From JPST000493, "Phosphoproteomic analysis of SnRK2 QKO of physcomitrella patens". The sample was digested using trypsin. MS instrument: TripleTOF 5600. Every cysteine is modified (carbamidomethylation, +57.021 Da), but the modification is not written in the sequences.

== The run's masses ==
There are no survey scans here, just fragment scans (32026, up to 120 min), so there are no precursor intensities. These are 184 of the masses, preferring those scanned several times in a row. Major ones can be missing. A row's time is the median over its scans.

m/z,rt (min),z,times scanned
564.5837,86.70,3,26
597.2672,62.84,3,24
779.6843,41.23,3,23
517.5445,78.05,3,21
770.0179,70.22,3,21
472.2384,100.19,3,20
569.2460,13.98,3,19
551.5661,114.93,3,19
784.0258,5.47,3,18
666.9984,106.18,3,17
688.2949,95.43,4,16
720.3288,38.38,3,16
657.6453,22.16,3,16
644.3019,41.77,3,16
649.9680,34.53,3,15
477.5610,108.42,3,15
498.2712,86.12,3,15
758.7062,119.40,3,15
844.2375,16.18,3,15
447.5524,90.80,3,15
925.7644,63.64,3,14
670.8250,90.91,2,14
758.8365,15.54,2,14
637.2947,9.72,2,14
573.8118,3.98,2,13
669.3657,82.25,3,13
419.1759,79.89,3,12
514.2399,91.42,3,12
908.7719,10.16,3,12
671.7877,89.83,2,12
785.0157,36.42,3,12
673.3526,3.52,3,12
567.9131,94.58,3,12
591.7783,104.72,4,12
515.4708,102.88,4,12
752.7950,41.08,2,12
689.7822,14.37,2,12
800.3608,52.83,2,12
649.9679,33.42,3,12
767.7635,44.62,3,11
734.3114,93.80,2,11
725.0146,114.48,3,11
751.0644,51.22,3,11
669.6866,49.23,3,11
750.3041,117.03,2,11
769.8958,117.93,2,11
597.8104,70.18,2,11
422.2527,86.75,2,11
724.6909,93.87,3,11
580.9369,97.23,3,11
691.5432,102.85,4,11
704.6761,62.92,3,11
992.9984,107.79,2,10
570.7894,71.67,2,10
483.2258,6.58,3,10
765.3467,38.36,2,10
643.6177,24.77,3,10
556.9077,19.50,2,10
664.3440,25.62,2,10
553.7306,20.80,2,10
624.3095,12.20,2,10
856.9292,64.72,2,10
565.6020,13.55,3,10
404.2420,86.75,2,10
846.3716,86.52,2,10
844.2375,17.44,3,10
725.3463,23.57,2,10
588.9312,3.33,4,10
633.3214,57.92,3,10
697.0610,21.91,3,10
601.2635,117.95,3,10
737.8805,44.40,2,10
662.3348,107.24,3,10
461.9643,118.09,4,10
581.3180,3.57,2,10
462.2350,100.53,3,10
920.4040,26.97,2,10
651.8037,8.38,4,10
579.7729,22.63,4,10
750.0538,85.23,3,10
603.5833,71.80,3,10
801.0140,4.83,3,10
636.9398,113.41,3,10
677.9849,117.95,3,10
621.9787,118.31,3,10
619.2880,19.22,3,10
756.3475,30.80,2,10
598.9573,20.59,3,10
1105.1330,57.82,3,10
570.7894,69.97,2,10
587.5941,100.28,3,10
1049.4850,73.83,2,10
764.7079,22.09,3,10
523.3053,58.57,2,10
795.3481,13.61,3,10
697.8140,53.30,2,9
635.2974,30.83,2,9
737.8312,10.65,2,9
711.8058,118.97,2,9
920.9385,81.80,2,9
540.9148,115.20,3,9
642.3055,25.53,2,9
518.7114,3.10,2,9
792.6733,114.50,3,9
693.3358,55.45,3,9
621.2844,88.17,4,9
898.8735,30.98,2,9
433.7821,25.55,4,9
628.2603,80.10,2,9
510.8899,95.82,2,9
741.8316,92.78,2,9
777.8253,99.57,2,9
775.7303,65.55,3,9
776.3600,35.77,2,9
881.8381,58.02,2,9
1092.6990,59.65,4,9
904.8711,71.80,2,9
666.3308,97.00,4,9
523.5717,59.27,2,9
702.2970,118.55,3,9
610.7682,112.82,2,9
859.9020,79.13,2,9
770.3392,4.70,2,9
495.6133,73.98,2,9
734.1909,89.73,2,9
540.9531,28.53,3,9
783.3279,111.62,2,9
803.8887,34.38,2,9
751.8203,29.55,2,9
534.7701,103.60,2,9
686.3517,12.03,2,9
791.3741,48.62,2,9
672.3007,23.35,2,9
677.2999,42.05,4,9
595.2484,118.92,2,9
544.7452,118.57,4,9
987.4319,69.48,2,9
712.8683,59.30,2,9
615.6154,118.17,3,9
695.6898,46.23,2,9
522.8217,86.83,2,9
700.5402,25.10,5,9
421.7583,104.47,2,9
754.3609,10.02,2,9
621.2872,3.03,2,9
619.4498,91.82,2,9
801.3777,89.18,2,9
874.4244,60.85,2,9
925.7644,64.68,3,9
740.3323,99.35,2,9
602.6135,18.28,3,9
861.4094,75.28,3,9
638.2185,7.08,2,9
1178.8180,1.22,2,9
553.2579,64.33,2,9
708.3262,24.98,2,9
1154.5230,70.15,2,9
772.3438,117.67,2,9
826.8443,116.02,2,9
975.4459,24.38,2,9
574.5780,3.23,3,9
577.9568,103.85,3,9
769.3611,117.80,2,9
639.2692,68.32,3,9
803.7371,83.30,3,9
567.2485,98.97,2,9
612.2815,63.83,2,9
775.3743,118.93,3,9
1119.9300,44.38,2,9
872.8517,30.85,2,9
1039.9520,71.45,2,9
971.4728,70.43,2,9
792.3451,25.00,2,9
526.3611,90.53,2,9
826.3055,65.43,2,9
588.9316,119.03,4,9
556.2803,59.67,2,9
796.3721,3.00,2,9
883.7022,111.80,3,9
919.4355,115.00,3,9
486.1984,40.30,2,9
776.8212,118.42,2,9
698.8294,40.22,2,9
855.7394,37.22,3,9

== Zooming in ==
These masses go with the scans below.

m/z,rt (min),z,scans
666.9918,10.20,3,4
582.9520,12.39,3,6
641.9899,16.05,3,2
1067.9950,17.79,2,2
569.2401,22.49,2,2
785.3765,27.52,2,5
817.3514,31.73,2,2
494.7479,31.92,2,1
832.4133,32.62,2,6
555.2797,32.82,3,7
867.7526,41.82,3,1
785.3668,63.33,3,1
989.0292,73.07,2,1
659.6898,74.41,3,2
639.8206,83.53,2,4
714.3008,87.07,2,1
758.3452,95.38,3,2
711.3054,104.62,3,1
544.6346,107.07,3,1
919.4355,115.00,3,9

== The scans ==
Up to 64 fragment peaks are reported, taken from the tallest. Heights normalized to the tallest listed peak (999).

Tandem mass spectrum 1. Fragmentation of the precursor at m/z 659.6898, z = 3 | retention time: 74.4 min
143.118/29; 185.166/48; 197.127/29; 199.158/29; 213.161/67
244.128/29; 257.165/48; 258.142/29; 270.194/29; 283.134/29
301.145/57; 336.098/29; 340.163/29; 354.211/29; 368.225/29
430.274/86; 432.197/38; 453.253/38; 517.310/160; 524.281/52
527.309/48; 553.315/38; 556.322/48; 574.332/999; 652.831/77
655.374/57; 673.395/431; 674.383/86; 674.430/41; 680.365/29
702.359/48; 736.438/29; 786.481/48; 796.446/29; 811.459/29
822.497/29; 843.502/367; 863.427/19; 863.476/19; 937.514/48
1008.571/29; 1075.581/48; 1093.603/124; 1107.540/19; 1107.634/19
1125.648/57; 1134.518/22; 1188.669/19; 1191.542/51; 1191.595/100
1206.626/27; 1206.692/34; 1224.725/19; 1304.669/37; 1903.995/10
Possible peptides:
* LVGTGVGAVGS[+79.9663]GVGLVGSGVVR: 99%
Identified fragments: {"y4": 430.274, "y5 +S": 517.310, "y6 +G": 574.332, "y7 +V": 673.395, "y8 +L": 786.481, "y9 +G": 843.502, "b2 +LV": 213.161, "b6": 527.309, "b8 +GA": 655.374, "b10 +VG": 811.459, "b14": 1191.595, "b15 +L": 1304.669, "y2-NH3": 257.165, "y6-H2O": 556.322, "y13-H3PO4": 1125.648, "y14-H3PO4": 1224.725, "y14-H2O++": 652.831, "b9-H2O": 736.438, "b12-H3PO4": 937.514, "b14-H3PO4": 1093.603, "b15-H3PO4": 1206.692, "a2": 185.166, "VGS internal": 244.128, "VGT internal": 258.142}

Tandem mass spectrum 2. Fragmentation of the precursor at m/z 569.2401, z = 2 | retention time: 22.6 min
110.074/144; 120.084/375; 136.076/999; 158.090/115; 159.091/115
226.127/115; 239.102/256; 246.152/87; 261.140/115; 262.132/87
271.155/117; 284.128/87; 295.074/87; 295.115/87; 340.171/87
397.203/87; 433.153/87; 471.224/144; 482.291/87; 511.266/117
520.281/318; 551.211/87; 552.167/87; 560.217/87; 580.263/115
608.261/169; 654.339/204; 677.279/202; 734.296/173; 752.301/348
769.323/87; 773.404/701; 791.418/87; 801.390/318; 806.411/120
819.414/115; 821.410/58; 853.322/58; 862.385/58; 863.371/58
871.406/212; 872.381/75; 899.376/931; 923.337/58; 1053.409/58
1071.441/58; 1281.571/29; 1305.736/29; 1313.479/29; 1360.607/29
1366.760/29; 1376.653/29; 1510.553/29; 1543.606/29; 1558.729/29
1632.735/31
Possible peptides:
* RNS[+79.9663]GLSGFYG: 98%
Identified fragments: {"y2 +YG": 239.102, "b2 +RN": 271.155, "b5 +S[+79.9663]GL": 608.261, "b7 +SG": 752.301, "b8 +F": 899.376, "b3-H3PO4": 340.171, "b6-H2O": 677.279, "b7-H3PO4": 654.339, "b7-H2O": 734.296, "b8-H3PO4": 801.390, "a5": 580.263, "immonium Y": 136.076}

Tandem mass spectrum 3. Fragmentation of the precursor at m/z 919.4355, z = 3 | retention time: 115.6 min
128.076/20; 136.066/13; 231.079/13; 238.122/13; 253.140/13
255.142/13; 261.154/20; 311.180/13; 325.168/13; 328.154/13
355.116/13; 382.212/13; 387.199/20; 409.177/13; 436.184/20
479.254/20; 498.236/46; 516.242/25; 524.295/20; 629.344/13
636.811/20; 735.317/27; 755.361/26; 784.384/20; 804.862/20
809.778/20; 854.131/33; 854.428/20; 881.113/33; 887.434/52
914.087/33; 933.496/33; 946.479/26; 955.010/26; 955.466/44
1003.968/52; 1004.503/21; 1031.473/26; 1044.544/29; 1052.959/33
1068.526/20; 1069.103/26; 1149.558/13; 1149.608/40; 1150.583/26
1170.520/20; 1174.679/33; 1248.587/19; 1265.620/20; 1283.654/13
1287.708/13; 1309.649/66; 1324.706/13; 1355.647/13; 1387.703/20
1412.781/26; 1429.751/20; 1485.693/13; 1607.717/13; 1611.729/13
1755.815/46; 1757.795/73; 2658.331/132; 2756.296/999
Possible peptides:
* GGVNPVKPGTNQPGT[+79.9663]LQGGGT[+79.9663]RYVGGK: 90%
Identified fragments: {"y3 +GGK": 261.154, "y10": 1031.473, "y10++": 516.242, "y12++ +LQ": 636.811, "y15 +PGT[+79.9663]": 1607.717, "y20++": 1052.959, "b6": 524.295, "b12": 1149.608, "b24++": 1248.587, "y10-H3PO4": 933.496, "y13-H3PO4": 1355.647, "y15-H3PO4++": 755.361, "y19-H3PO4++": 955.466, "y20-H3PO4++": 1003.968, "b11-NH3": 1004.503, "b17-H2O++": 854.428, "b22-H3PO4++": 1068.526, "parent": 2756.296}

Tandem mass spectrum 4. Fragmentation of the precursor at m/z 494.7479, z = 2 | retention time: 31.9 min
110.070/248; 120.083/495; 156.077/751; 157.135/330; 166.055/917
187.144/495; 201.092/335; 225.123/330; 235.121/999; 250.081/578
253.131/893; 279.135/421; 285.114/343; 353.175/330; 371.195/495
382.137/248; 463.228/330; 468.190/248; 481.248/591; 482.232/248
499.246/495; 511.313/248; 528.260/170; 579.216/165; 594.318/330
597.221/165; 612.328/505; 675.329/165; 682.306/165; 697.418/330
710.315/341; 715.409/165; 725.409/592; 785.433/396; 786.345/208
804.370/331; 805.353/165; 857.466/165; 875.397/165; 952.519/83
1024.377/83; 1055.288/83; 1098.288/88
Possible peptides:
* LAEFFQPH: 99%
Identified fragments: {"y1 +H": 156.077, "y2 +P": 253.131, "y4 +FQ": 528.260, "y5 +F": 675.329, "y6 +E": 804.370, "y7 +A": 875.397, "y2-H2O": 235.121, "a2": 157.135, "immonium H": 110.070, "immonium F": 120.083}

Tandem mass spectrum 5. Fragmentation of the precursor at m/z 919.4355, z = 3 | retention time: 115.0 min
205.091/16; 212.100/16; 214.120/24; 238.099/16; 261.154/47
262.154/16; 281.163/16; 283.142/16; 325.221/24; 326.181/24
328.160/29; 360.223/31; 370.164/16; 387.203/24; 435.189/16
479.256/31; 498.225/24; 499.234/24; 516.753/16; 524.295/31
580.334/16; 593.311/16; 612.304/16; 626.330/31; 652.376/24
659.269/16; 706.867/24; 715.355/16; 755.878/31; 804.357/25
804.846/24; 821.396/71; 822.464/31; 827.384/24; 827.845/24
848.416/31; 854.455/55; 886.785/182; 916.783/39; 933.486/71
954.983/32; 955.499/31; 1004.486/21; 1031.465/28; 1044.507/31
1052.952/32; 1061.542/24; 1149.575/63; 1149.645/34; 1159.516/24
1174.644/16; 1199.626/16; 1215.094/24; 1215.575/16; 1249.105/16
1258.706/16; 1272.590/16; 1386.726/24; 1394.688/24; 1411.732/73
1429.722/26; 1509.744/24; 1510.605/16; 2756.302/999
Same precursor as scan 3. The peaks in common include that scan's y3, y10 and y20++.
Possible peptides:
* GGVNPVKPGTNQPGT[+79.9663]LQGGGT[+79.9663]RYVGGK: 65%
* GGVNPVKPGT[+79.9663]NQPGTLQGGGT[+79.9663]RYVGGK: 25%
Too few site-determining ions to place the modification firmly.
Identified fragments (top candidate): {"y3 +GGK": 261.154, "y4 +V": 360.223, "y10": 1031.465, "y11 +Q": 1159.516, "y12 +L": 1272.590, "y15++ +PGT[+79.9663]": 804.357, "y20++": 1052.952, "y23++ +PVK": 1215.094, "b3 +GGV": 214.120, "b4 +N": 328.160, "b7 +PVK": 652.376, "y10-H3PO4": 933.486, "y11-H3PO4": 1061.542, "y12-H3PO4": 1174.644, "y15-H3PO4": 1509.744, "b15-H3PO4": 1386.726, "parent-H3PO4+++": 886.785, "PVK internal": 325.221, "PGTNQ internal": 498.225}

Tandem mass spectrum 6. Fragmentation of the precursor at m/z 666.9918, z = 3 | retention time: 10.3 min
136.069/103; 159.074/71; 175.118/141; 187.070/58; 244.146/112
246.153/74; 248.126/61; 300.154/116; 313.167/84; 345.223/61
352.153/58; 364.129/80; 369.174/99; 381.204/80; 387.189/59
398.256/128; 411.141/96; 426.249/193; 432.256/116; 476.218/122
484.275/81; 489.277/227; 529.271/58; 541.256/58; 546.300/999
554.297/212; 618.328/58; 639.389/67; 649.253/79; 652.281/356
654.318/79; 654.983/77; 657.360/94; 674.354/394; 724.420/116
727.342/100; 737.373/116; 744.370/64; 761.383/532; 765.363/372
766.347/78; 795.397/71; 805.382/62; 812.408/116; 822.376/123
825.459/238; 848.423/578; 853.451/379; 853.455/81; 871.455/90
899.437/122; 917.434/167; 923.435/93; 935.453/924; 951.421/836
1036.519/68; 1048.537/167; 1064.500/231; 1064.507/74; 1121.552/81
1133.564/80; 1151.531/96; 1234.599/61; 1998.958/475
Possible peptides:
* SRS[+79.9663]IQIGEISSSQGGSVAR: 70%
* S[+79.9663]RSIQIGEISSSQGGSVAR: 30%
Too few site-determining ions to place the modification firmly.
Identified fragments (top candidate): {"y1 +R": 175.118, "y2 +A": 246.153, "y3 +V": 345.223, "y4 +S": 432.256, "y5 +G": 489.277, "y6 +G": 546.300, "y7 +Q": 674.354, "y8 +S": 761.383, "y8++": 381.204, "y9 +S": 848.423, "y10 +S": 935.453, "y11 +I": 1048.537, "y13 +GE": 1234.599, "b3 +SRS[+79.9663]": 411.141, "b5 +IQ": 652.281, "b6 +I": 765.363, "b7 +G": 822.376, "b8 +E": 951.421, "b8++": 476.218, "b9 +I": 1064.507, "b10 +S": 1151.531, "b13++ +SSQ": 727.342, "y6-NH3": 529.271, "y8-NH3": 744.370, "y10-H2O": 917.434, "b3-H3PO4": 313.167, "b4-H3PO4": 426.249, "b5-H3PO4": 554.297, "b7-H3PO4": 724.420, "b8-H3PO4": 853.451, "a6": 737.373, "a8": 923.435, "a9": 1036.519, "parent": 1998.958, "GE internal": 187.070, "IGE internal": 300.154, "GEIS internal": 387.189}

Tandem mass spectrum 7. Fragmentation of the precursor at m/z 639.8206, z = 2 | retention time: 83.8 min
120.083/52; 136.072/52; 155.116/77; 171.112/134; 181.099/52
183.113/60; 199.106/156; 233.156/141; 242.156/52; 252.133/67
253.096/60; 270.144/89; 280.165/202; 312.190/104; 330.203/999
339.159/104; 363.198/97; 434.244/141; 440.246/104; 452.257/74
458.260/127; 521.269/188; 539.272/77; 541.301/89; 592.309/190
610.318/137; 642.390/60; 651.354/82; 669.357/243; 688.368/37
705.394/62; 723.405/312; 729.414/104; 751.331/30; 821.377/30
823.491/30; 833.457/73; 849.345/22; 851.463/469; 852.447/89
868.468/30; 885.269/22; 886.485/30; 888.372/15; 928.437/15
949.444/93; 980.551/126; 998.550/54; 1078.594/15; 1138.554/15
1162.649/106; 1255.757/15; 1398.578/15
Possible peptides:
* S[+79.9663]LPTASALQPTL: 98%
Identified fragments: {"y3 +PTL": 330.203, "y4 +Q": 458.260, "y6 +AL": 642.390, "y7 +S": 729.414, "y10 +PTA": 998.550, "b8": 821.377, "b9 +Q": 949.444, "y3-H2O": 312.190, "y4-H2O": 440.246, "y10-H2O": 980.551, "b2-H3PO4": 183.113, "b3-H3PO4": 280.165, "b5-H3PO4": 452.257, "b7-H3PO4": 610.318, "b8-H3PO4": 723.405, "b9-H3PO4": 851.463, "a2": 253.096, "PT-CO internal": 171.112, "PT-H2O internal": 181.099, "PT internal": 199.106, "PTA-H2O internal": 252.133, "PTA internal": 270.144, "PTASAL internal": 541.301}

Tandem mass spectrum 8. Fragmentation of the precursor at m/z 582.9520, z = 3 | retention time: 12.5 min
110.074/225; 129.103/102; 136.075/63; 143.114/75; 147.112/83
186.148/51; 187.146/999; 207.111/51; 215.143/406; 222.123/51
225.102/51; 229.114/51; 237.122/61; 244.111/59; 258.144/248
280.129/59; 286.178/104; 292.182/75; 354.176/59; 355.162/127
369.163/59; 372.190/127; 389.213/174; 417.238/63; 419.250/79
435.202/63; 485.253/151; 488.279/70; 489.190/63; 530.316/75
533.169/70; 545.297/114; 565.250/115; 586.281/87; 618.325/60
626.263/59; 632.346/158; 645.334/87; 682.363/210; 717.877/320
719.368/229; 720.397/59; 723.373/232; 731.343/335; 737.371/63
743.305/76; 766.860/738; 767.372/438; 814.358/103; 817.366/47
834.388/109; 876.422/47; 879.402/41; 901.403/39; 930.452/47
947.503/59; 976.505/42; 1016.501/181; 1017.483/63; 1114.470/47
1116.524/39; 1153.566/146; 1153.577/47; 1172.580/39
Possible peptides:
* TLAPLHS[+79.9663]LDSSGVNQK: 98%
Identified fragments: {"y1 +K": 147.112, "y3 +NQ": 389.213, "y4 +V": 488.279, "y5 +G": 545.297, "y6 +S": 632.346, "y7 +S": 719.368, "y8 +D": 834.388, "y10 +S[+79.9663]L": 1114.470, "y11++ +H": 626.263, "y13++ +PL": 731.343, "y14++ +A": 766.860, "b2 +TL": 215.143, "b3 +A": 286.178, "y1-H2O": 129.103, "y2-NH3": 258.144, "y3-NH3": 372.190, "y8-NH3": 817.366, "y9-NH3": 930.452, "y10-H3PO4": 1016.501, "y11-H3PO4": 1153.566, "y13-H3PO4++": 682.363, "y14-H3PO4++": 717.877, "a2": 187.146, "PLHS[+79.9663]LD internal": 743.305, "immonium H": 110.074}

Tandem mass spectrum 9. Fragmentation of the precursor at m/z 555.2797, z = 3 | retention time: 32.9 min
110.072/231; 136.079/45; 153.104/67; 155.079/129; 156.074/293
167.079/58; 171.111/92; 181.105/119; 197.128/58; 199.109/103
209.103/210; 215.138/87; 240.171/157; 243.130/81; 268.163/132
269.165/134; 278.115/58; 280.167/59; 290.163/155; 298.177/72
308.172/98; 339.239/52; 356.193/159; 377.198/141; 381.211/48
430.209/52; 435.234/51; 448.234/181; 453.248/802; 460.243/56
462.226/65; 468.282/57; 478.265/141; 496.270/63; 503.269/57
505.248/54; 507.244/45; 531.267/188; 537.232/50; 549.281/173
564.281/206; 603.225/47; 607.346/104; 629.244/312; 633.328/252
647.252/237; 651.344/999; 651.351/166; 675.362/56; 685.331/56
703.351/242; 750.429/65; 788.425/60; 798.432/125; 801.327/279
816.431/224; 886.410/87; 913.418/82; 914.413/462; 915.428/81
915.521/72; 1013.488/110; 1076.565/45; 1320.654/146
Possible peptides:
* HAVS[+79.9663]ATPGLVPTPSLH: 80%
* HAVSAT[+79.9663]PGLVPTPSLH: 20%
Too few site-determining ions to place the modification firmly.
Identified fragments (top candidate): {"y1 +H": 156.074, "y2 +L": 269.165, "y3 +S": 356.193, "y4 +P": 453.248, "y6 +PT": 651.344, "b2 +HA": 209.103, "b3 +V": 308.172, "b6 +S[+79.9663]AT": 647.252, "b8 +PG": 801.327, "b9 +L": 914.413, "b10 +V": 1013.488, "b10++": 507.244, "y4-H2O": 435.234, "y6-H2O": 633.328, "b3-H2O": 290.163, "b4-H3PO4": 377.198, "b5-H3PO4": 448.234, "b6-H2O": 629.244, "b8-H3PO4": 703.351, "b9-H3PO4": 816.431, "b10-H3PO4": 915.521, "parent-H2O+++": 549.281, "AV internal": 171.111, "VP internal": 197.128, "TP internal": 199.109, "PGL internal": 268.163, "VPT-H2O internal": 280.167, "VPT internal": 298.177, "immonium H": 110.072}

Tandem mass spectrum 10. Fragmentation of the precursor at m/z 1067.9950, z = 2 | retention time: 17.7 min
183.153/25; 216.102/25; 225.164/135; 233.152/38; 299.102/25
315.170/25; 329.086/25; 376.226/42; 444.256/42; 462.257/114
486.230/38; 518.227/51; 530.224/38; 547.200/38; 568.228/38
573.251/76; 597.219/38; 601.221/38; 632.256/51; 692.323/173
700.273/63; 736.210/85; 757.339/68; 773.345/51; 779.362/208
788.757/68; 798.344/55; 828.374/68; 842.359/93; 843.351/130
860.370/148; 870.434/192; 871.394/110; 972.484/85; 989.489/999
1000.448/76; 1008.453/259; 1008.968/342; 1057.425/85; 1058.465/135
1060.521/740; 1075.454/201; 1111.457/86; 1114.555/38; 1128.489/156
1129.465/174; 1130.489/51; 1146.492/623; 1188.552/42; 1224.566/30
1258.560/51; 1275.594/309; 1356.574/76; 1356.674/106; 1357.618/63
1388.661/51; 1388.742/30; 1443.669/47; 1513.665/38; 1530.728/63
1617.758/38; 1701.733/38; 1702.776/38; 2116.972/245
Possible peptides:
* SSQNTNDLSQAPLSSGNSNLT: 90%
Identified fragments: {"y2 +LT": 233.152, "y7": 692.323, "y8 +S": 779.362, "y10 +PL": 989.489, "y11 +A": 1060.521, "y13 +SQ": 1275.594, "y16 +NDL": 1617.758, "b5": 518.227, "b6 +N": 632.256, "b8 +DL": 860.370, "b10 +SQ": 1075.454, "b11 +A": 1146.492, "b14 +PLS": 1443.669, "b15 +S": 1530.728, "b8-H2O": 842.359, "b8-NH3": 843.351, "b11-H2O": 1128.489, "b11-NH3": 1129.465, "b15-NH3": 1513.665}

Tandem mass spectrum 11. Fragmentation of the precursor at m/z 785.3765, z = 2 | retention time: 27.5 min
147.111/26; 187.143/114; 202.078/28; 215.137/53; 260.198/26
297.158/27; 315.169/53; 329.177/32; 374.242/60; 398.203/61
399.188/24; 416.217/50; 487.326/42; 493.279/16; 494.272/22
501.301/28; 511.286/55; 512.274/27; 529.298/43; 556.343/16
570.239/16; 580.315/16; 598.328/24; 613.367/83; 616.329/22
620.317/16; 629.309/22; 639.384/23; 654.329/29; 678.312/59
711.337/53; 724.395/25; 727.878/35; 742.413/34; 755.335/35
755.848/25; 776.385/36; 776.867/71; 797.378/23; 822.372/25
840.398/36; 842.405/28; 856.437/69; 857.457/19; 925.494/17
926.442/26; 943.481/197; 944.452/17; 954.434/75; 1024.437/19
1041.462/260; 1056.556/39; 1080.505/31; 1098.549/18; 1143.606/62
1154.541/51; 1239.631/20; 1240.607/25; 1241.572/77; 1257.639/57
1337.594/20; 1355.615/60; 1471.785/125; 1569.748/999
Possible peptides:
* TLNSLSNEGS[+79.9663]LNIK: 99%
Identified fragments: {"y1 +K": 147.111, "y2 +I": 260.198, "y3 +N": 374.242, "y4 +L": 487.326, "y5 +S[+79.9663]": 654.329, "y6 +G": 711.337, "y7 +E": 840.398, "y8 +N": 954.434, "y9 +S": 1041.462, "y10 +L": 1154.541, "y11 +S": 1241.572, "y12 +N": 1355.615, "y12++": 678.312, "b2 +TL": 215.137, "b3 +N": 329.177, "b4 +S": 416.217, "b5 +L": 529.298, "b6 +S": 616.329, "y5-H3PO4": 556.343, "y6-H3PO4": 613.367, "y7-H3PO4": 742.413, "y7-H2O": 822.372, "y8-H3PO4": 856.437, "y9-H3PO4": 943.481, "y9-NH3": 1024.437, "y10-H3PO4": 1056.556, "y11-H3PO4": 1143.606, "y12-H3PO4": 1257.639, "y12-H2O": 1337.594, "b4-H2O": 398.203, "b4-NH3": 399.188, "b5-H2O": 511.286, "b5-NH3": 512.274, "b6-H2O": 598.328, "b8-NH3": 842.405, "b11-H3PO4": 1098.549, "a2": 187.143, "a5": 501.301, "parent-H2O++": 776.385, "parent-NH3++": 776.867, "parent": 1569.748}

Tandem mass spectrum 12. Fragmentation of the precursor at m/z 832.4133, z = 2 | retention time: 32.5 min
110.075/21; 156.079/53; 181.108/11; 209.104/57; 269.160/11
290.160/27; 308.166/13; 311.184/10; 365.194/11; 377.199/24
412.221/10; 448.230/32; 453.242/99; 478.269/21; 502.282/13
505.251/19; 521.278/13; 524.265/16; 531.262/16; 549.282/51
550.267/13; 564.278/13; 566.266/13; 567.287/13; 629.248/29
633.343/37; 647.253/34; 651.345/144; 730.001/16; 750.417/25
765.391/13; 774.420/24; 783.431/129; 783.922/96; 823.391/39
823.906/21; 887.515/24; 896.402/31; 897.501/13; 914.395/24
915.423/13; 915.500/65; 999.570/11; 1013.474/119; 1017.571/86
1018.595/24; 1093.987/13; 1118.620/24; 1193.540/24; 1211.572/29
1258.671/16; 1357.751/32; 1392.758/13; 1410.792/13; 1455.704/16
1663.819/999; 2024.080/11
Possible peptides:
* HAVS[+79.9663]ATPGLVPTPSLH: 95%
* HAVSAT[+79.9663]PGLVPTPSLH: 5%
Too few site-determining ions to place the modification firmly.
Identified fragments (top candidate): {"y1 +H": 156.079, "y2 +L": 269.160, "y4 +PS": 453.242, "y6 +PT": 651.345, "y7 +V": 750.417, "y10 +PGL": 1017.571, "y11 +T": 1118.620, "y14 +VS[+79.9663]A": 1455.704, "b2 +HA": 209.104, "b3 +V": 308.166, "b6 +S[+79.9663]AT": 647.253, "b9 +PGL": 914.395, "b10 +V": 1013.474, "b12 +PT": 1211.572, "y6-H2O": 633.343, "y10-H2O": 999.570, "y13-H3PO4": 1258.671, "y14-H3PO4": 1357.751, "b3-H2O": 290.160, "b4-H3PO4": 377.199, "b5-H3PO4": 448.230, "b6-H3PO4": 549.282, "b6-H2O": 629.248, "b9-H2O": 896.402, "b10-H3PO4": 915.500, "b15-H3PO4": 1410.792, "a2": 181.108, "parent-H3PO4++": 783.431, "parent-NH3++": 823.906, "parent": 1663.819}

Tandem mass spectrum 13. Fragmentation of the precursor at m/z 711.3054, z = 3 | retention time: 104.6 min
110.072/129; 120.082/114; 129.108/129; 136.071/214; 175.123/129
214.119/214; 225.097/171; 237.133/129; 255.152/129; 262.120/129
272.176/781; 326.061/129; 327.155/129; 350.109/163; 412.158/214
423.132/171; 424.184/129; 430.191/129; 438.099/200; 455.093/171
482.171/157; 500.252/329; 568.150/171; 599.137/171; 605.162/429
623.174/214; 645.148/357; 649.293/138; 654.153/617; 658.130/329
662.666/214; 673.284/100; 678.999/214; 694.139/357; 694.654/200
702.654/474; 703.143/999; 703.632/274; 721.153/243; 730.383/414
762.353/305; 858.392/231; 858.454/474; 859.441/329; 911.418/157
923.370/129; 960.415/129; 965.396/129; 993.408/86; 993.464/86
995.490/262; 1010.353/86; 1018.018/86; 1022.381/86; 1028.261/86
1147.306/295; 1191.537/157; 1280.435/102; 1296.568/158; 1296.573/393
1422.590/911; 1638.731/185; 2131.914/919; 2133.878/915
Possible peptides:
* VNS[+79.9663]NNNLGEDHGASLEEPR: 90%
Identified fragments: {"y2 +PR": 272.176, "y6": 730.383, "y9 +HGA": 995.490, "y12 +GED": 1296.573, "y14++ +NL": 762.353, "b2 +VN": 214.119, "b9": 1022.381, "parent": 2131.914, "immonium H": 110.072}

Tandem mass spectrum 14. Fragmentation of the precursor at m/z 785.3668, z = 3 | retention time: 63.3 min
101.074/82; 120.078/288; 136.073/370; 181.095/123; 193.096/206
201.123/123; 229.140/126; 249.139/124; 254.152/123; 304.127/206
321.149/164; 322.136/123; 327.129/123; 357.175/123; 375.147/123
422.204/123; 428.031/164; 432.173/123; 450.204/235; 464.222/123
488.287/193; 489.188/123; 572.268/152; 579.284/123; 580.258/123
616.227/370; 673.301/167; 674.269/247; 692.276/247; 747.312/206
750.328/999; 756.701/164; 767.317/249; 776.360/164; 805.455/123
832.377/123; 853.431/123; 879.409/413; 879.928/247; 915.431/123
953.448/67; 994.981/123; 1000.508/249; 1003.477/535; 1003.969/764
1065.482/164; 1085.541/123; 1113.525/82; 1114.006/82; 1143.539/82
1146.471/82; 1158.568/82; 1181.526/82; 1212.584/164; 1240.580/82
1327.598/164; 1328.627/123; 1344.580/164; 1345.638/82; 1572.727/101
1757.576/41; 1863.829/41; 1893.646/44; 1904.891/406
Possible peptides:
* GAGYTFGQDISEQFNHNNNLK: 90%
Identified fragments: {"y4": 488.287, "y7 +NHN": 853.431, "y8 +F": 1000.508, "y13": 1572.727, "y15++ +GQ": 879.409, "y16 +F": 1904.891, "y17++ +T": 1003.477, "y19++ +GY": 1113.525, "b5": 450.204, "y10-NH3": 1240.580, "y11-NH3": 1327.598, "y17-NH3++": 994.981, "a5": 422.204, "immonium F": 120.078, "immonium Y": 136.073}

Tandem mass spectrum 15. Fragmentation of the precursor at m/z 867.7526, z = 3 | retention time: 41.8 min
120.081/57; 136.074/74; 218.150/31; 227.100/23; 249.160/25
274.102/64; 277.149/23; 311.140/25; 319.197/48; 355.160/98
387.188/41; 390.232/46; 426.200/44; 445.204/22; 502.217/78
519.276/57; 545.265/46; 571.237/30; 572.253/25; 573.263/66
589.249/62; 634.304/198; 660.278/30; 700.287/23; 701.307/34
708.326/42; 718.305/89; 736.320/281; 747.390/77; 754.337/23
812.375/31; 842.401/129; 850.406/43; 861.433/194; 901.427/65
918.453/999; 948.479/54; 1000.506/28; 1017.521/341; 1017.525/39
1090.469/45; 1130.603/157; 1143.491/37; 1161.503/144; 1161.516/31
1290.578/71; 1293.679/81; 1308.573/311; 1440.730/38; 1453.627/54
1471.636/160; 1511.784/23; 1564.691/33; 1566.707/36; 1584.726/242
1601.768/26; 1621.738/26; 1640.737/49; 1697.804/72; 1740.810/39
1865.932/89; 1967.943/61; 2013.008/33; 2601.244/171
Possible peptides:
* SGELDSFPEQAFYLVGNIDEATAK: 99%
Identified fragments: {"y2 +AK": 218.150, "y3 +T": 319.197, "y4 +A": 390.232, "y5 +E": 519.276, "y6 +D": 634.304, "y7 +I": 747.390, "y8 +N": 861.433, "y9 +G": 918.453, "y10 +V": 1017.521, "y11 +L": 1130.603, "y12 +Y": 1293.679, "y13 +F": 1440.730, "y14 +A": 1511.784, "y17 +PEQ": 1865.932, "y18 +F": 2013.008, "b3 +SGE": 274.102, "b4 +L": 387.188, "b5 +D": 502.217, "b6 +S": 589.249, "b7 +F": 736.320, "b10 +PEQ": 1090.469, "b11 +A": 1161.503, "b12 +F": 1308.573, "b13 +Y": 1471.636, "b14 +L": 1584.726, "b16 +VG": 1740.810, "b18 +NI": 1967.943, "y9-NH3": 901.427, "y10-NH3": 1000.506, "b6-H2O": 571.237, "b7-H2O": 718.305, "b11-H2O": 1143.491, "b12-H2O": 1290.578, "b13-H2O": 1453.627, "b14-H2O": 1566.707, "a7": 708.326, "parent": 2601.244, "FY internal": 311.140, "PEQ internal": 355.160, "PEQA internal": 426.200, "PEQAF internal": 573.263, "immonium F": 120.081, "immonium Y": 136.074}

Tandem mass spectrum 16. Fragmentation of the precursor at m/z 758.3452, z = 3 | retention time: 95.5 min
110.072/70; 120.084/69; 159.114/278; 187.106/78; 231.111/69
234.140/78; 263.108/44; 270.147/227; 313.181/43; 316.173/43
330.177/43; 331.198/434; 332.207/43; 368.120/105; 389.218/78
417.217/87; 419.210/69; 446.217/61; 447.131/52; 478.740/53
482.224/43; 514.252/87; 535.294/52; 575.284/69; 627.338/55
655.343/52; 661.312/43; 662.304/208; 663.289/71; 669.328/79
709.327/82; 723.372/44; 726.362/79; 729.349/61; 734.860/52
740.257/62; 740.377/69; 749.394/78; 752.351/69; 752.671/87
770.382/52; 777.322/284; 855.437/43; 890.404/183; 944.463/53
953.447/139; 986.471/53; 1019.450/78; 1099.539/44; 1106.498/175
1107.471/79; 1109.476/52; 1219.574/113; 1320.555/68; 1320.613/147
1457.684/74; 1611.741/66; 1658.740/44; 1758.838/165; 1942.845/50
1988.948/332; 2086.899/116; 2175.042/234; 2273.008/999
Possible peptides:
* SVT[+79.9663]FSTIHTLSELDSEDPSK: 50%
* S[+79.9663]VTFSTIHTLSELDSEDPSK: 45%
Too few site-determining ions to place the modification firmly.
Identified fragments (top candidate): {"y3 +PSK": 331.198, "y4 +D": 446.217, "y6 +SE": 662.304, "y7 +D": 777.322, "y8 +L": 890.404, "y9 +E": 1019.450, "y10 +S": 1106.498, "y11 +L": 1219.574, "y12 +T": 1320.613, "y13 +H": 1457.684, "y13++": 729.349, "y16 +STI": 1758.838, "y17++ +F": 953.447, "y18 +T[+79.9663]": 2086.899, "b2 +SV": 187.106, "b3 +T[+79.9663]": 368.120, "b14": 1611.741, "b17 +SED": 1942.845, "y3-H2O": 313.181, "y17-H2O++": 944.463, "y18-H3PO4": 1988.948, "b3-H3PO4": 270.147, "b4-H3PO4": 417.217, "b8-H3PO4": 855.437, "b9-H3PO4++": 478.740, "b10-H3PO4++": 535.294, "a2": 159.114, "parent-H2O+++": 752.351, "parent-NH3+++": 752.671, "parent": 2273.008, "DSED internal": 447.131, "immonium H": 110.072}

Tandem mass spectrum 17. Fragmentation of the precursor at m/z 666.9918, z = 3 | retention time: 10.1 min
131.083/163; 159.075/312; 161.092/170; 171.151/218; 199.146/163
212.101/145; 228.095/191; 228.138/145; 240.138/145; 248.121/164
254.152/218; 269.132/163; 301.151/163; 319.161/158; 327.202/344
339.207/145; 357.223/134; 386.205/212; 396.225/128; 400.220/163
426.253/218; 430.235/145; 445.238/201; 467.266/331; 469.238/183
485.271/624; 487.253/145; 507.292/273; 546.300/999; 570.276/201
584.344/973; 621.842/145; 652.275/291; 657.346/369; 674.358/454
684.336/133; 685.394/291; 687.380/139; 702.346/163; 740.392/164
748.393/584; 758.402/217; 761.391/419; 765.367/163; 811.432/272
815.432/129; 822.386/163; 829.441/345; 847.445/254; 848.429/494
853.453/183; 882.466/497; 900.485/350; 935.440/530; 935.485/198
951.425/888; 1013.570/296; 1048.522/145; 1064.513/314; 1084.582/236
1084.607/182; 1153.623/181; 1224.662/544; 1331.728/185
Possible peptides:
* SRS[+79.9663]IQIGEISSSQGGSVAR: 55%
* S[+79.9663]RSIQIGEISSSQGGSVAR: 45%
Too few site-determining ions to place the modification firmly.
Identified fragments (top candidate): {"y6": 546.300, "y7 +Q": 674.358, "y8 +S": 761.391, "y9 +S": 848.429, "y10 +S": 935.440, "y11 +I": 1048.522, "b5": 652.275, "b6 +I": 765.367, "b7 +G": 822.386, "b8 +E": 951.425, "b9 +I": 1064.513, "y17-H3PO4++": 829.441, "b4-H3PO4": 426.253, "b8-H3PO4": 853.453, "GGSV internal": 301.151}

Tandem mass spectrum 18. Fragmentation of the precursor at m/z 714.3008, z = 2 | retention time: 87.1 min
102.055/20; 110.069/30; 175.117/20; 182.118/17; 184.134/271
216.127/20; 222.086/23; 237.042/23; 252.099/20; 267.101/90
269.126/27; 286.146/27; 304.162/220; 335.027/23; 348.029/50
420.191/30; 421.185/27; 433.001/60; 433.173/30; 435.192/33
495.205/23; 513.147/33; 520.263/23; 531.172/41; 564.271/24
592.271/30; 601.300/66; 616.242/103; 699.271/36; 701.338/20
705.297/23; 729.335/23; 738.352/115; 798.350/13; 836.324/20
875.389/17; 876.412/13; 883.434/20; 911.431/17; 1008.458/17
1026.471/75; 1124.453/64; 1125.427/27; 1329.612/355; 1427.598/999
Possible peptides:
* [-17.0265]-QIETHHS[+79.9663]LDER: 99%
Identified fragments: {"y1 +R": 175.117, "y2 +E": 304.162, "y5 +S[+79.9663]LD": 699.271, "y6 +H": 836.324, "b5": 592.271, "b6 +H": 729.335, "b9 +S[+79.9663]LD": 1124.453, "y2-H2O": 286.146, "y5-H3PO4": 601.300, "y6-H3PO4": 738.352, "b7-H3PO4": 798.350, "b8-H3PO4": 911.431, "b9-H3PO4": 1026.471, "a6": 701.338, "parent-H2O++": 705.297, "parent": 1427.598, "immonium E": 102.055, "immonium H": 110.069}

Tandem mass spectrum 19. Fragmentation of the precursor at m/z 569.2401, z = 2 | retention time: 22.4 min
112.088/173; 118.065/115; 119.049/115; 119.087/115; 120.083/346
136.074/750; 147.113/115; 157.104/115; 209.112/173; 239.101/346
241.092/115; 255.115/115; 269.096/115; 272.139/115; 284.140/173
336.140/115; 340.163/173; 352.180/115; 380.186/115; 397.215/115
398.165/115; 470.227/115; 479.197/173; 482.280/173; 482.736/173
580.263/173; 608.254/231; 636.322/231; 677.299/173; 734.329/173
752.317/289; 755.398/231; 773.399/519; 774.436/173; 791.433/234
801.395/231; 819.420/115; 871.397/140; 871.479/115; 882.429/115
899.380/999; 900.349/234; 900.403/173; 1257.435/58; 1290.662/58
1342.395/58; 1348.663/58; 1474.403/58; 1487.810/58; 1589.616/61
The same precursor as scan 2 and at about the same time. Recurring here: scan 2's b5, b7, b8 and y2.
Possible peptides:
* RNS[+79.9663]GLSGFYG: 80%
* RNSGLS[+79.9663]GFYG: 10%
Too few site-determining ions to place the modification firmly.
Identified fragments (top candidate): {"y2 +YG": 239.101, "b5": 608.254, "b7 +SG": 752.317, "b8 +F": 899.380, "b8-H3PO4": 801.395, "b9-H3PO4++": 482.736, "a5": 580.263, "immonium R-NH3": 112.088, "immonium F": 120.083, "immonium Y": 136.074}

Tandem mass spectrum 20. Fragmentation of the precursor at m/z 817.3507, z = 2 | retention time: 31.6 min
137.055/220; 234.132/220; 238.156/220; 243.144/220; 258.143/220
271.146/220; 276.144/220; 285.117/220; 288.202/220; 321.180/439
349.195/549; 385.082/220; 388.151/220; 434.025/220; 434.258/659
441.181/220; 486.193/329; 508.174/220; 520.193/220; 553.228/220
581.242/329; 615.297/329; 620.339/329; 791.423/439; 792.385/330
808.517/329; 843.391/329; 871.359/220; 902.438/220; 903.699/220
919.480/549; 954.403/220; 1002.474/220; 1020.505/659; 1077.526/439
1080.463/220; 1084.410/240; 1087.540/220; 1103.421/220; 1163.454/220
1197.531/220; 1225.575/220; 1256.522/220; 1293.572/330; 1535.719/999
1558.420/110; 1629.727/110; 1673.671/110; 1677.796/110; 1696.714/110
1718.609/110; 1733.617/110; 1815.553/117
Possible peptides:
* ELS[+79.9663]M[+15.9949]GTQGNWLSSK: 99%
Identified fragments: {"y3 +SSK": 321.180, "y4 +L": 434.258, "y5 +W": 620.339, "y9": 1020.505, "y10 +G": 1077.526, "y8-NH3": 902.438, "y12-H3PO4": 1293.572}

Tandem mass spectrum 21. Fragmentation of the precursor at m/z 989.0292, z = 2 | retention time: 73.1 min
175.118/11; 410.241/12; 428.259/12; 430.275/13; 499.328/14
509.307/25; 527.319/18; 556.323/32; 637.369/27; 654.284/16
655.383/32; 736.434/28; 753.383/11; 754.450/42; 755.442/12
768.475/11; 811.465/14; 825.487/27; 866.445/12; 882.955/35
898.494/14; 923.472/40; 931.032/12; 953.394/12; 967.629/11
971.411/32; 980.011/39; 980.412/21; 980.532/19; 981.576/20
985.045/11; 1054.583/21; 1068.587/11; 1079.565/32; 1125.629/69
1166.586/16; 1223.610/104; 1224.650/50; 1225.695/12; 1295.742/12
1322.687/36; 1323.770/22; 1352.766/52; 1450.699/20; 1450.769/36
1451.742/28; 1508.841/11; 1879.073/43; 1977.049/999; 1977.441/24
Same neutral mass as scan 1, at another charge. A modification may sit on another residue here, which would move the fragments between the two sites. Recurring here: scan 1's b6, b8, b10 and y4.
Possible peptides:
* LVGTGVGAVGSGVGLVGS[+79.9663]GVVR: 99%
Identified fragments: {"y1 +R": 175.118, "y4 +GVV": 430.275, "y6 +GS[+79.9663]": 654.284, "y8 +LV": 866.445, "y9 +G": 923.472, "y11 +GV": 1079.565, "y12 +S": 1166.586, "y13 +G": 1223.610, "y14 +V": 1322.687, "y16 +GA": 1450.769, "y20++": 882.955, "b5": 428.259, "b6 +V": 527.319, "b8 +GA": 655.383, "b9 +V": 754.450, "b10 +G": 811.465, "b11 +S": 898.494, "b13 +GV": 1054.583, "b16 +GLV": 1323.770, "y6-H3PO4": 556.323, "y8-H3PO4": 768.475, "y9-H3PO4": 825.487, "y11-H3PO4": 981.576, "y13-H3PO4": 1125.629, "y15-H3PO4": 1295.742, "y16-H3PO4": 1352.766, "y18-H3PO4": 1508.841, "b5-H2O": 410.241, "b6-H2O": 509.307, "b8-H2O": 637.369, "b9-H2O": 736.434, "a6": 499.328, "parent-H2O++": 980.011, "parent-NH3++": 980.532, "parent": 1977.049}

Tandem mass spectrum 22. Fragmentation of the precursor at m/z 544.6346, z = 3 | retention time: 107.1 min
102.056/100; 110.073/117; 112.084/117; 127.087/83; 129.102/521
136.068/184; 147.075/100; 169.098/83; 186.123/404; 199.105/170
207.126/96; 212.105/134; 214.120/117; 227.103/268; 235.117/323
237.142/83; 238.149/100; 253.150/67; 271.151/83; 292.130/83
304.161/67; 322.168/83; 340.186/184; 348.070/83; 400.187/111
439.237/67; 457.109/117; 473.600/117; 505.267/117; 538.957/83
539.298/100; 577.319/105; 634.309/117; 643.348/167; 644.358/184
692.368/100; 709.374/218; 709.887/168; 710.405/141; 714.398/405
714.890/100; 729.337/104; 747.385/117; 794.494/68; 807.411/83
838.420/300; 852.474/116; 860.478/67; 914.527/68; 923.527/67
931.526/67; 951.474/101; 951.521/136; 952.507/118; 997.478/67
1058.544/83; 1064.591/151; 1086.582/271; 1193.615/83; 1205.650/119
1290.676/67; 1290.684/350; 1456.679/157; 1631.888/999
Possible peptides:
* NVKPELLENRPHVS: 99%
Identified fragments: {"y4": 439.237, "y6 +NR": 709.374, "y7 +E": 838.420, "y9 +LL": 1064.591, "y10 +E": 1193.615, "y11 +P": 1290.676, "y12++ +K": 709.887, "y12+++": 473.600, "b2 +NV": 214.120, "b8": 923.527, "b12++": 714.398, "y5-H2O": 577.319, "a2": 186.123, "parent-NH3+++": 538.957, "parent": 1631.888, "PEL internal": 340.186, "NRPH internal": 505.267, "immonium E": 102.056, "immonium H": 110.073}

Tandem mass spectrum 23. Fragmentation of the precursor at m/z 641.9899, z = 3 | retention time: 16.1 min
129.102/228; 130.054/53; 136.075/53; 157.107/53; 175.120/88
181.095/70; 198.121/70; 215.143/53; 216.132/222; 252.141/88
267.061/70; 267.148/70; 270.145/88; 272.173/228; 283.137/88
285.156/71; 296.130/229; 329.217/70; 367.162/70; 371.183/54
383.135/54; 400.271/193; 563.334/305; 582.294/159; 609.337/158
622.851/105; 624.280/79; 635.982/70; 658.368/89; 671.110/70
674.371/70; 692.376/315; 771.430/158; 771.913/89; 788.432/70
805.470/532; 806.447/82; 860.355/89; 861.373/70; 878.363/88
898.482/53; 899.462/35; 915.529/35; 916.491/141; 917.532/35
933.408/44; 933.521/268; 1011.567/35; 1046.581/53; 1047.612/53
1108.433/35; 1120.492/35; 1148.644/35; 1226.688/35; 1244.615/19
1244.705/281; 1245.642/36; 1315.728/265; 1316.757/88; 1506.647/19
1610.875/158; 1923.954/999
Possible peptides:
* SKS[+79.9663]PEAPTLQLEYKPR: 90%
* S[+79.9663]KSPEAPTLQLEYKPR: 5%
Too few site-determining ions to place the modification firmly.
Identified fragments (top candidate): {"y1 +R": 175.120, "y2 +P": 272.173, "y3 +K": 400.271, "y4 +Y": 563.334, "y5 +E": 692.376, "y6 +L": 805.470, "y7 +Q": 933.521, "y8 +L": 1046.581, "y10 +PT": 1244.705, "y10++": 622.851, "y11 +A": 1315.728, "y11++": 658.368, "y13++ +PE": 771.430, "b2 +SK": 216.132, "b3 +S[+79.9663]": 383.135, "b8": 878.363, "y5-H2O": 674.371, "y6-NH3": 788.432, "y7-NH3": 916.491, "y10-H2O": 1226.688, "y14-H3PO4": 1610.875, "b2-H2O": 198.121, "b3-H3PO4": 285.156, "b6-H3PO4": 582.294, "b8-H2O": 860.355, "parent-H3PO4+++": 609.337, "parent-H2O+++": 635.982, "APT internal": 270.145, "immonium Y": 136.075}

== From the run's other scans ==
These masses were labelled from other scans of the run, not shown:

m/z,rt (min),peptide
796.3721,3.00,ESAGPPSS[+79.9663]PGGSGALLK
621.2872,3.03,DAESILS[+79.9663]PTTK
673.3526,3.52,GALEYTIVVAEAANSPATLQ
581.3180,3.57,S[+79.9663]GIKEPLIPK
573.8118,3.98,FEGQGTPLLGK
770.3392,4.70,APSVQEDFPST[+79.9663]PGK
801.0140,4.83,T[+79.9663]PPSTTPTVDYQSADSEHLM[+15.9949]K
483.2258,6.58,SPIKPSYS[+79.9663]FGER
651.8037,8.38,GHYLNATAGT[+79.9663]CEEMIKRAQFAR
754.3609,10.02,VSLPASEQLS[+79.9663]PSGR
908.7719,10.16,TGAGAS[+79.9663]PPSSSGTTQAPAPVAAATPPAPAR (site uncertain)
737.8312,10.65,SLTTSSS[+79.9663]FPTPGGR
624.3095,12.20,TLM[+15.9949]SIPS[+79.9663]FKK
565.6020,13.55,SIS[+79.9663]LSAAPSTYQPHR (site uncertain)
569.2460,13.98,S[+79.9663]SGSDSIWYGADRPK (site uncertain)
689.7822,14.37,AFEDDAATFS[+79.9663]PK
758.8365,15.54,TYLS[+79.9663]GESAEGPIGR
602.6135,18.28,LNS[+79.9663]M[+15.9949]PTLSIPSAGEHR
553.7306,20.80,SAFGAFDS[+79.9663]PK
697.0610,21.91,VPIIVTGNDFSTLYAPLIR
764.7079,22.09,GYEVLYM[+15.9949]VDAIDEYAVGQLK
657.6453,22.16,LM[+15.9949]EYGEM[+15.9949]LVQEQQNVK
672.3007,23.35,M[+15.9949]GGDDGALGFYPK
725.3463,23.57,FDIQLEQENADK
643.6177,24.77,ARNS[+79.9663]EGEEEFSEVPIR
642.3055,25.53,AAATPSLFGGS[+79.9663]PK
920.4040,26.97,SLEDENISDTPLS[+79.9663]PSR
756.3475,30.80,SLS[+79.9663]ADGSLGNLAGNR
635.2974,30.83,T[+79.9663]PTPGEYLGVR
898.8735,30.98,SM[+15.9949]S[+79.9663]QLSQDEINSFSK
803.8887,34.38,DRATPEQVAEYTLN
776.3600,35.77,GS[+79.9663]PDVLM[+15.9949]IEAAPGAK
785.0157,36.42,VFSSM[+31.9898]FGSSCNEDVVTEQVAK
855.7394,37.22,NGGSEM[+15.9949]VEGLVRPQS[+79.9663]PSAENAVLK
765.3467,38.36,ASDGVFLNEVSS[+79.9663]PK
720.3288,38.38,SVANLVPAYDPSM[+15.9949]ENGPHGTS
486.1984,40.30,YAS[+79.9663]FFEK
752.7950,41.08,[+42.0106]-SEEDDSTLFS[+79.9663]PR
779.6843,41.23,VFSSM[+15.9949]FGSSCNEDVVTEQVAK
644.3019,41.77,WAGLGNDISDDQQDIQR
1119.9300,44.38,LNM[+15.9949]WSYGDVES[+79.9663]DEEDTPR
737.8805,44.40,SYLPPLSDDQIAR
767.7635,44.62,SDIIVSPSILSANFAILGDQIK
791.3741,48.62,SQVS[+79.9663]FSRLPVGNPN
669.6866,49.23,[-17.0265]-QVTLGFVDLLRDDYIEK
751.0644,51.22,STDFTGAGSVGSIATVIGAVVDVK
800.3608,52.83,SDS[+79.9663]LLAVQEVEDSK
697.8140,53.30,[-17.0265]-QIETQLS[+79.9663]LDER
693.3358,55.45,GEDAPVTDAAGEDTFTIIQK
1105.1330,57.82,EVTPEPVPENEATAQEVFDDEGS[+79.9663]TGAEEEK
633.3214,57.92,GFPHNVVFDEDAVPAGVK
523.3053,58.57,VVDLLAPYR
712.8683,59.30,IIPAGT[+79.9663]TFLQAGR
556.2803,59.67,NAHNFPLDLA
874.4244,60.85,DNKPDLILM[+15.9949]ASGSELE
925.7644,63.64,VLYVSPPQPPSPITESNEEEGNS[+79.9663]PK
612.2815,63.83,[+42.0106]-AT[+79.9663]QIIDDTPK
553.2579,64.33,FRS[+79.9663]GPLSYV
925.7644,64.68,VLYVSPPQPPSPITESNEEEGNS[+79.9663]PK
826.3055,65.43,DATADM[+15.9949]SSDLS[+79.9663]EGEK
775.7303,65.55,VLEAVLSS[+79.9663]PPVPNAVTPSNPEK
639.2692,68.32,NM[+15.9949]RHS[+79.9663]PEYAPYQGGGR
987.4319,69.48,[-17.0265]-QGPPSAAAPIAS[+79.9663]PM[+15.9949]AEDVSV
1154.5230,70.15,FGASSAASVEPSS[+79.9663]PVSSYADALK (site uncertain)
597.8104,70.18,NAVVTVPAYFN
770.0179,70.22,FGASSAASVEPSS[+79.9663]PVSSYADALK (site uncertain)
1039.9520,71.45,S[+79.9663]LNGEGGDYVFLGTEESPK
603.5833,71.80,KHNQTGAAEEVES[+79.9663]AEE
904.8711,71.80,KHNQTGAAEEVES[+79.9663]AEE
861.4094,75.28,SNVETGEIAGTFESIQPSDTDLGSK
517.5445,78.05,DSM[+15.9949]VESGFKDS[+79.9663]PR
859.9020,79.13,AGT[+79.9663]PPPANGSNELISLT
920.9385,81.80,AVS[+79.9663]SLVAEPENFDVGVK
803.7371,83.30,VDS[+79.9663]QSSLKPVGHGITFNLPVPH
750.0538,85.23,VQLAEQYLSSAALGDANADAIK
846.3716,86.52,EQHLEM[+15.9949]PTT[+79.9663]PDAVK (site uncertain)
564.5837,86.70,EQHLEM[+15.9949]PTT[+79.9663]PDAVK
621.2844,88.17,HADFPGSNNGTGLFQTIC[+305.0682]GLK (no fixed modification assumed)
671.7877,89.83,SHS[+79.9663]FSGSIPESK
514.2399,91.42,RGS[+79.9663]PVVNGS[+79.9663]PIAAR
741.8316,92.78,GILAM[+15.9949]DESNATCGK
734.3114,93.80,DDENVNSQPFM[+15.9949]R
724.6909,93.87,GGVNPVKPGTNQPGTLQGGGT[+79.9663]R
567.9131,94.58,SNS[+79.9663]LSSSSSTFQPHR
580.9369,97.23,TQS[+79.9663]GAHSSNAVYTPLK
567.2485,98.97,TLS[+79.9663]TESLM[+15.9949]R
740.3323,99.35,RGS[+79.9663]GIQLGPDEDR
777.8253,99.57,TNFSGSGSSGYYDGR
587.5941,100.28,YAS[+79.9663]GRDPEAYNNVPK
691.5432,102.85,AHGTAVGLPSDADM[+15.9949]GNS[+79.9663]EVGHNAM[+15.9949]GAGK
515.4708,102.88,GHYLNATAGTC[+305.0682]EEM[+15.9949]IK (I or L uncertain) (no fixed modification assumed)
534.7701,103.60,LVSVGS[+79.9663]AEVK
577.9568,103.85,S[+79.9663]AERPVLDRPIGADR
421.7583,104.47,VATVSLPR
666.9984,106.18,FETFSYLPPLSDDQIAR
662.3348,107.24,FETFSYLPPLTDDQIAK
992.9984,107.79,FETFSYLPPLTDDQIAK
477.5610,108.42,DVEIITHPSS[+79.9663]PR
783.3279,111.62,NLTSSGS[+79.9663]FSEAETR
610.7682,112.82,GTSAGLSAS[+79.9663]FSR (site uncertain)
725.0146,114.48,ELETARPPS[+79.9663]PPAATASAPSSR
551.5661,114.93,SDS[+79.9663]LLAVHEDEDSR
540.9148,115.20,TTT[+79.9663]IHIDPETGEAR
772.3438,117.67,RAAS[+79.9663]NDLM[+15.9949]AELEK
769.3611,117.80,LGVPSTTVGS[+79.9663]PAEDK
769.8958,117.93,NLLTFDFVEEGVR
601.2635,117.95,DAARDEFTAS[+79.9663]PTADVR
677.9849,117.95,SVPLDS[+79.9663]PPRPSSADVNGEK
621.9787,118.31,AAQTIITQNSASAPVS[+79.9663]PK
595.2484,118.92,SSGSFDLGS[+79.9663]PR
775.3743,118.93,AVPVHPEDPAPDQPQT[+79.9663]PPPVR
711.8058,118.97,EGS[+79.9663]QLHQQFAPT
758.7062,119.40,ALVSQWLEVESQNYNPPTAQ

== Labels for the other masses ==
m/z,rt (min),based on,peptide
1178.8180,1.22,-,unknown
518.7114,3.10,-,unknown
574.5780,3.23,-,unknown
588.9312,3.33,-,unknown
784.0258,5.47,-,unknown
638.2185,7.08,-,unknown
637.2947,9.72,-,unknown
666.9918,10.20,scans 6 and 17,SRS[+79.9663]IQIGEISSSQGGSVAR (site uncertain)
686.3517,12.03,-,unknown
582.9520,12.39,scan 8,TLAPLHS[+79.9663]LDSSGVNQK
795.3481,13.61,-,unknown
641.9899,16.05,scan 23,SKS[+79.9663]PEAPTLQLEYKPR (site uncertain)
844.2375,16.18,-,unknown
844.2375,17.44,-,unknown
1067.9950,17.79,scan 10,SSQNTNDLSQAPLSSGNSNLT
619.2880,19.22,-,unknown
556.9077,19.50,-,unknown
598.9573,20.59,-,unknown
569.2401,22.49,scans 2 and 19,RNS[+79.9663]GLSGFYG
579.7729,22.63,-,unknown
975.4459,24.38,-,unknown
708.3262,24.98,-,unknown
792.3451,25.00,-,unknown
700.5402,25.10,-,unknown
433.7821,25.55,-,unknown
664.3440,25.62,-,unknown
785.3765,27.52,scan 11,TLNSLSNEGS[+79.9663]LNIK
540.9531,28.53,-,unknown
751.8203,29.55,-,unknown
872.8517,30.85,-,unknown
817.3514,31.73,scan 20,ELS[+79.9663]M[+15.9949]GTQGNWLSSK
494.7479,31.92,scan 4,LAEFFQPH
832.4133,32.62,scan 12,HAVS[+79.9663]ATPGLVPTPSLH (site uncertain)
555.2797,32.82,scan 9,HAVS[+79.9663]ATPGLVPTPSLH (site uncertain)
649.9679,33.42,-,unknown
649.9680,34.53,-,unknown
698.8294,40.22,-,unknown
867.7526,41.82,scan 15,SGELDSFPEQAFYLVGNIDEATAK
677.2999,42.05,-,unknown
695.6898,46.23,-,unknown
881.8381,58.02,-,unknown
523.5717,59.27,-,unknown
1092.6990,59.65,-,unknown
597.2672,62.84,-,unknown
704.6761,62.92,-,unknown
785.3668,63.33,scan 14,GAGYTFGQDISEQFNHNNNLK
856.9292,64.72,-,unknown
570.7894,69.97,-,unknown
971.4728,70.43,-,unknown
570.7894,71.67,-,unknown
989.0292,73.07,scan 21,LVGTGVGAVGSGVGLVGS[+79.9663]GVVR
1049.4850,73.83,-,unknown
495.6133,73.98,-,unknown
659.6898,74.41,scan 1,LVGTGVGAVGS[+79.9663]GVGLVGSGVVR
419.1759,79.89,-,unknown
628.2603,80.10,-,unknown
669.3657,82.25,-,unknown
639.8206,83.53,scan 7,S[+79.9663]LPTASALQPTL
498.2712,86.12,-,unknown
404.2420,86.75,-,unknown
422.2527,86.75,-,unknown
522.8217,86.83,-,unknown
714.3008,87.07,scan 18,[-17.0265]-QIETHHS[+79.9663]LDER
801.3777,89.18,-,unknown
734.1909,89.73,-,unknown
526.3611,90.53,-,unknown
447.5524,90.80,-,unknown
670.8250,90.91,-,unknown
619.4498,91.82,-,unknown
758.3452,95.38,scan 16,SVT[+79.9663]FSTIHTLSELDSEDPSK (site uncertain)
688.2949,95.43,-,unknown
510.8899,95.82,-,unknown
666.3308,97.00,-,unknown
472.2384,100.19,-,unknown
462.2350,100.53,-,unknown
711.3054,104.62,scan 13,VNS[+79.9663]NNNLGEDHGASLEEPR
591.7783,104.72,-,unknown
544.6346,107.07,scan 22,NVKPELLENRPHVS
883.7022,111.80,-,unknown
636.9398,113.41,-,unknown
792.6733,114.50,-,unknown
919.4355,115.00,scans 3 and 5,GGVNPVKPGTNQPGT[+79.9663]LQGGGT[+79.9663]RYVGGK
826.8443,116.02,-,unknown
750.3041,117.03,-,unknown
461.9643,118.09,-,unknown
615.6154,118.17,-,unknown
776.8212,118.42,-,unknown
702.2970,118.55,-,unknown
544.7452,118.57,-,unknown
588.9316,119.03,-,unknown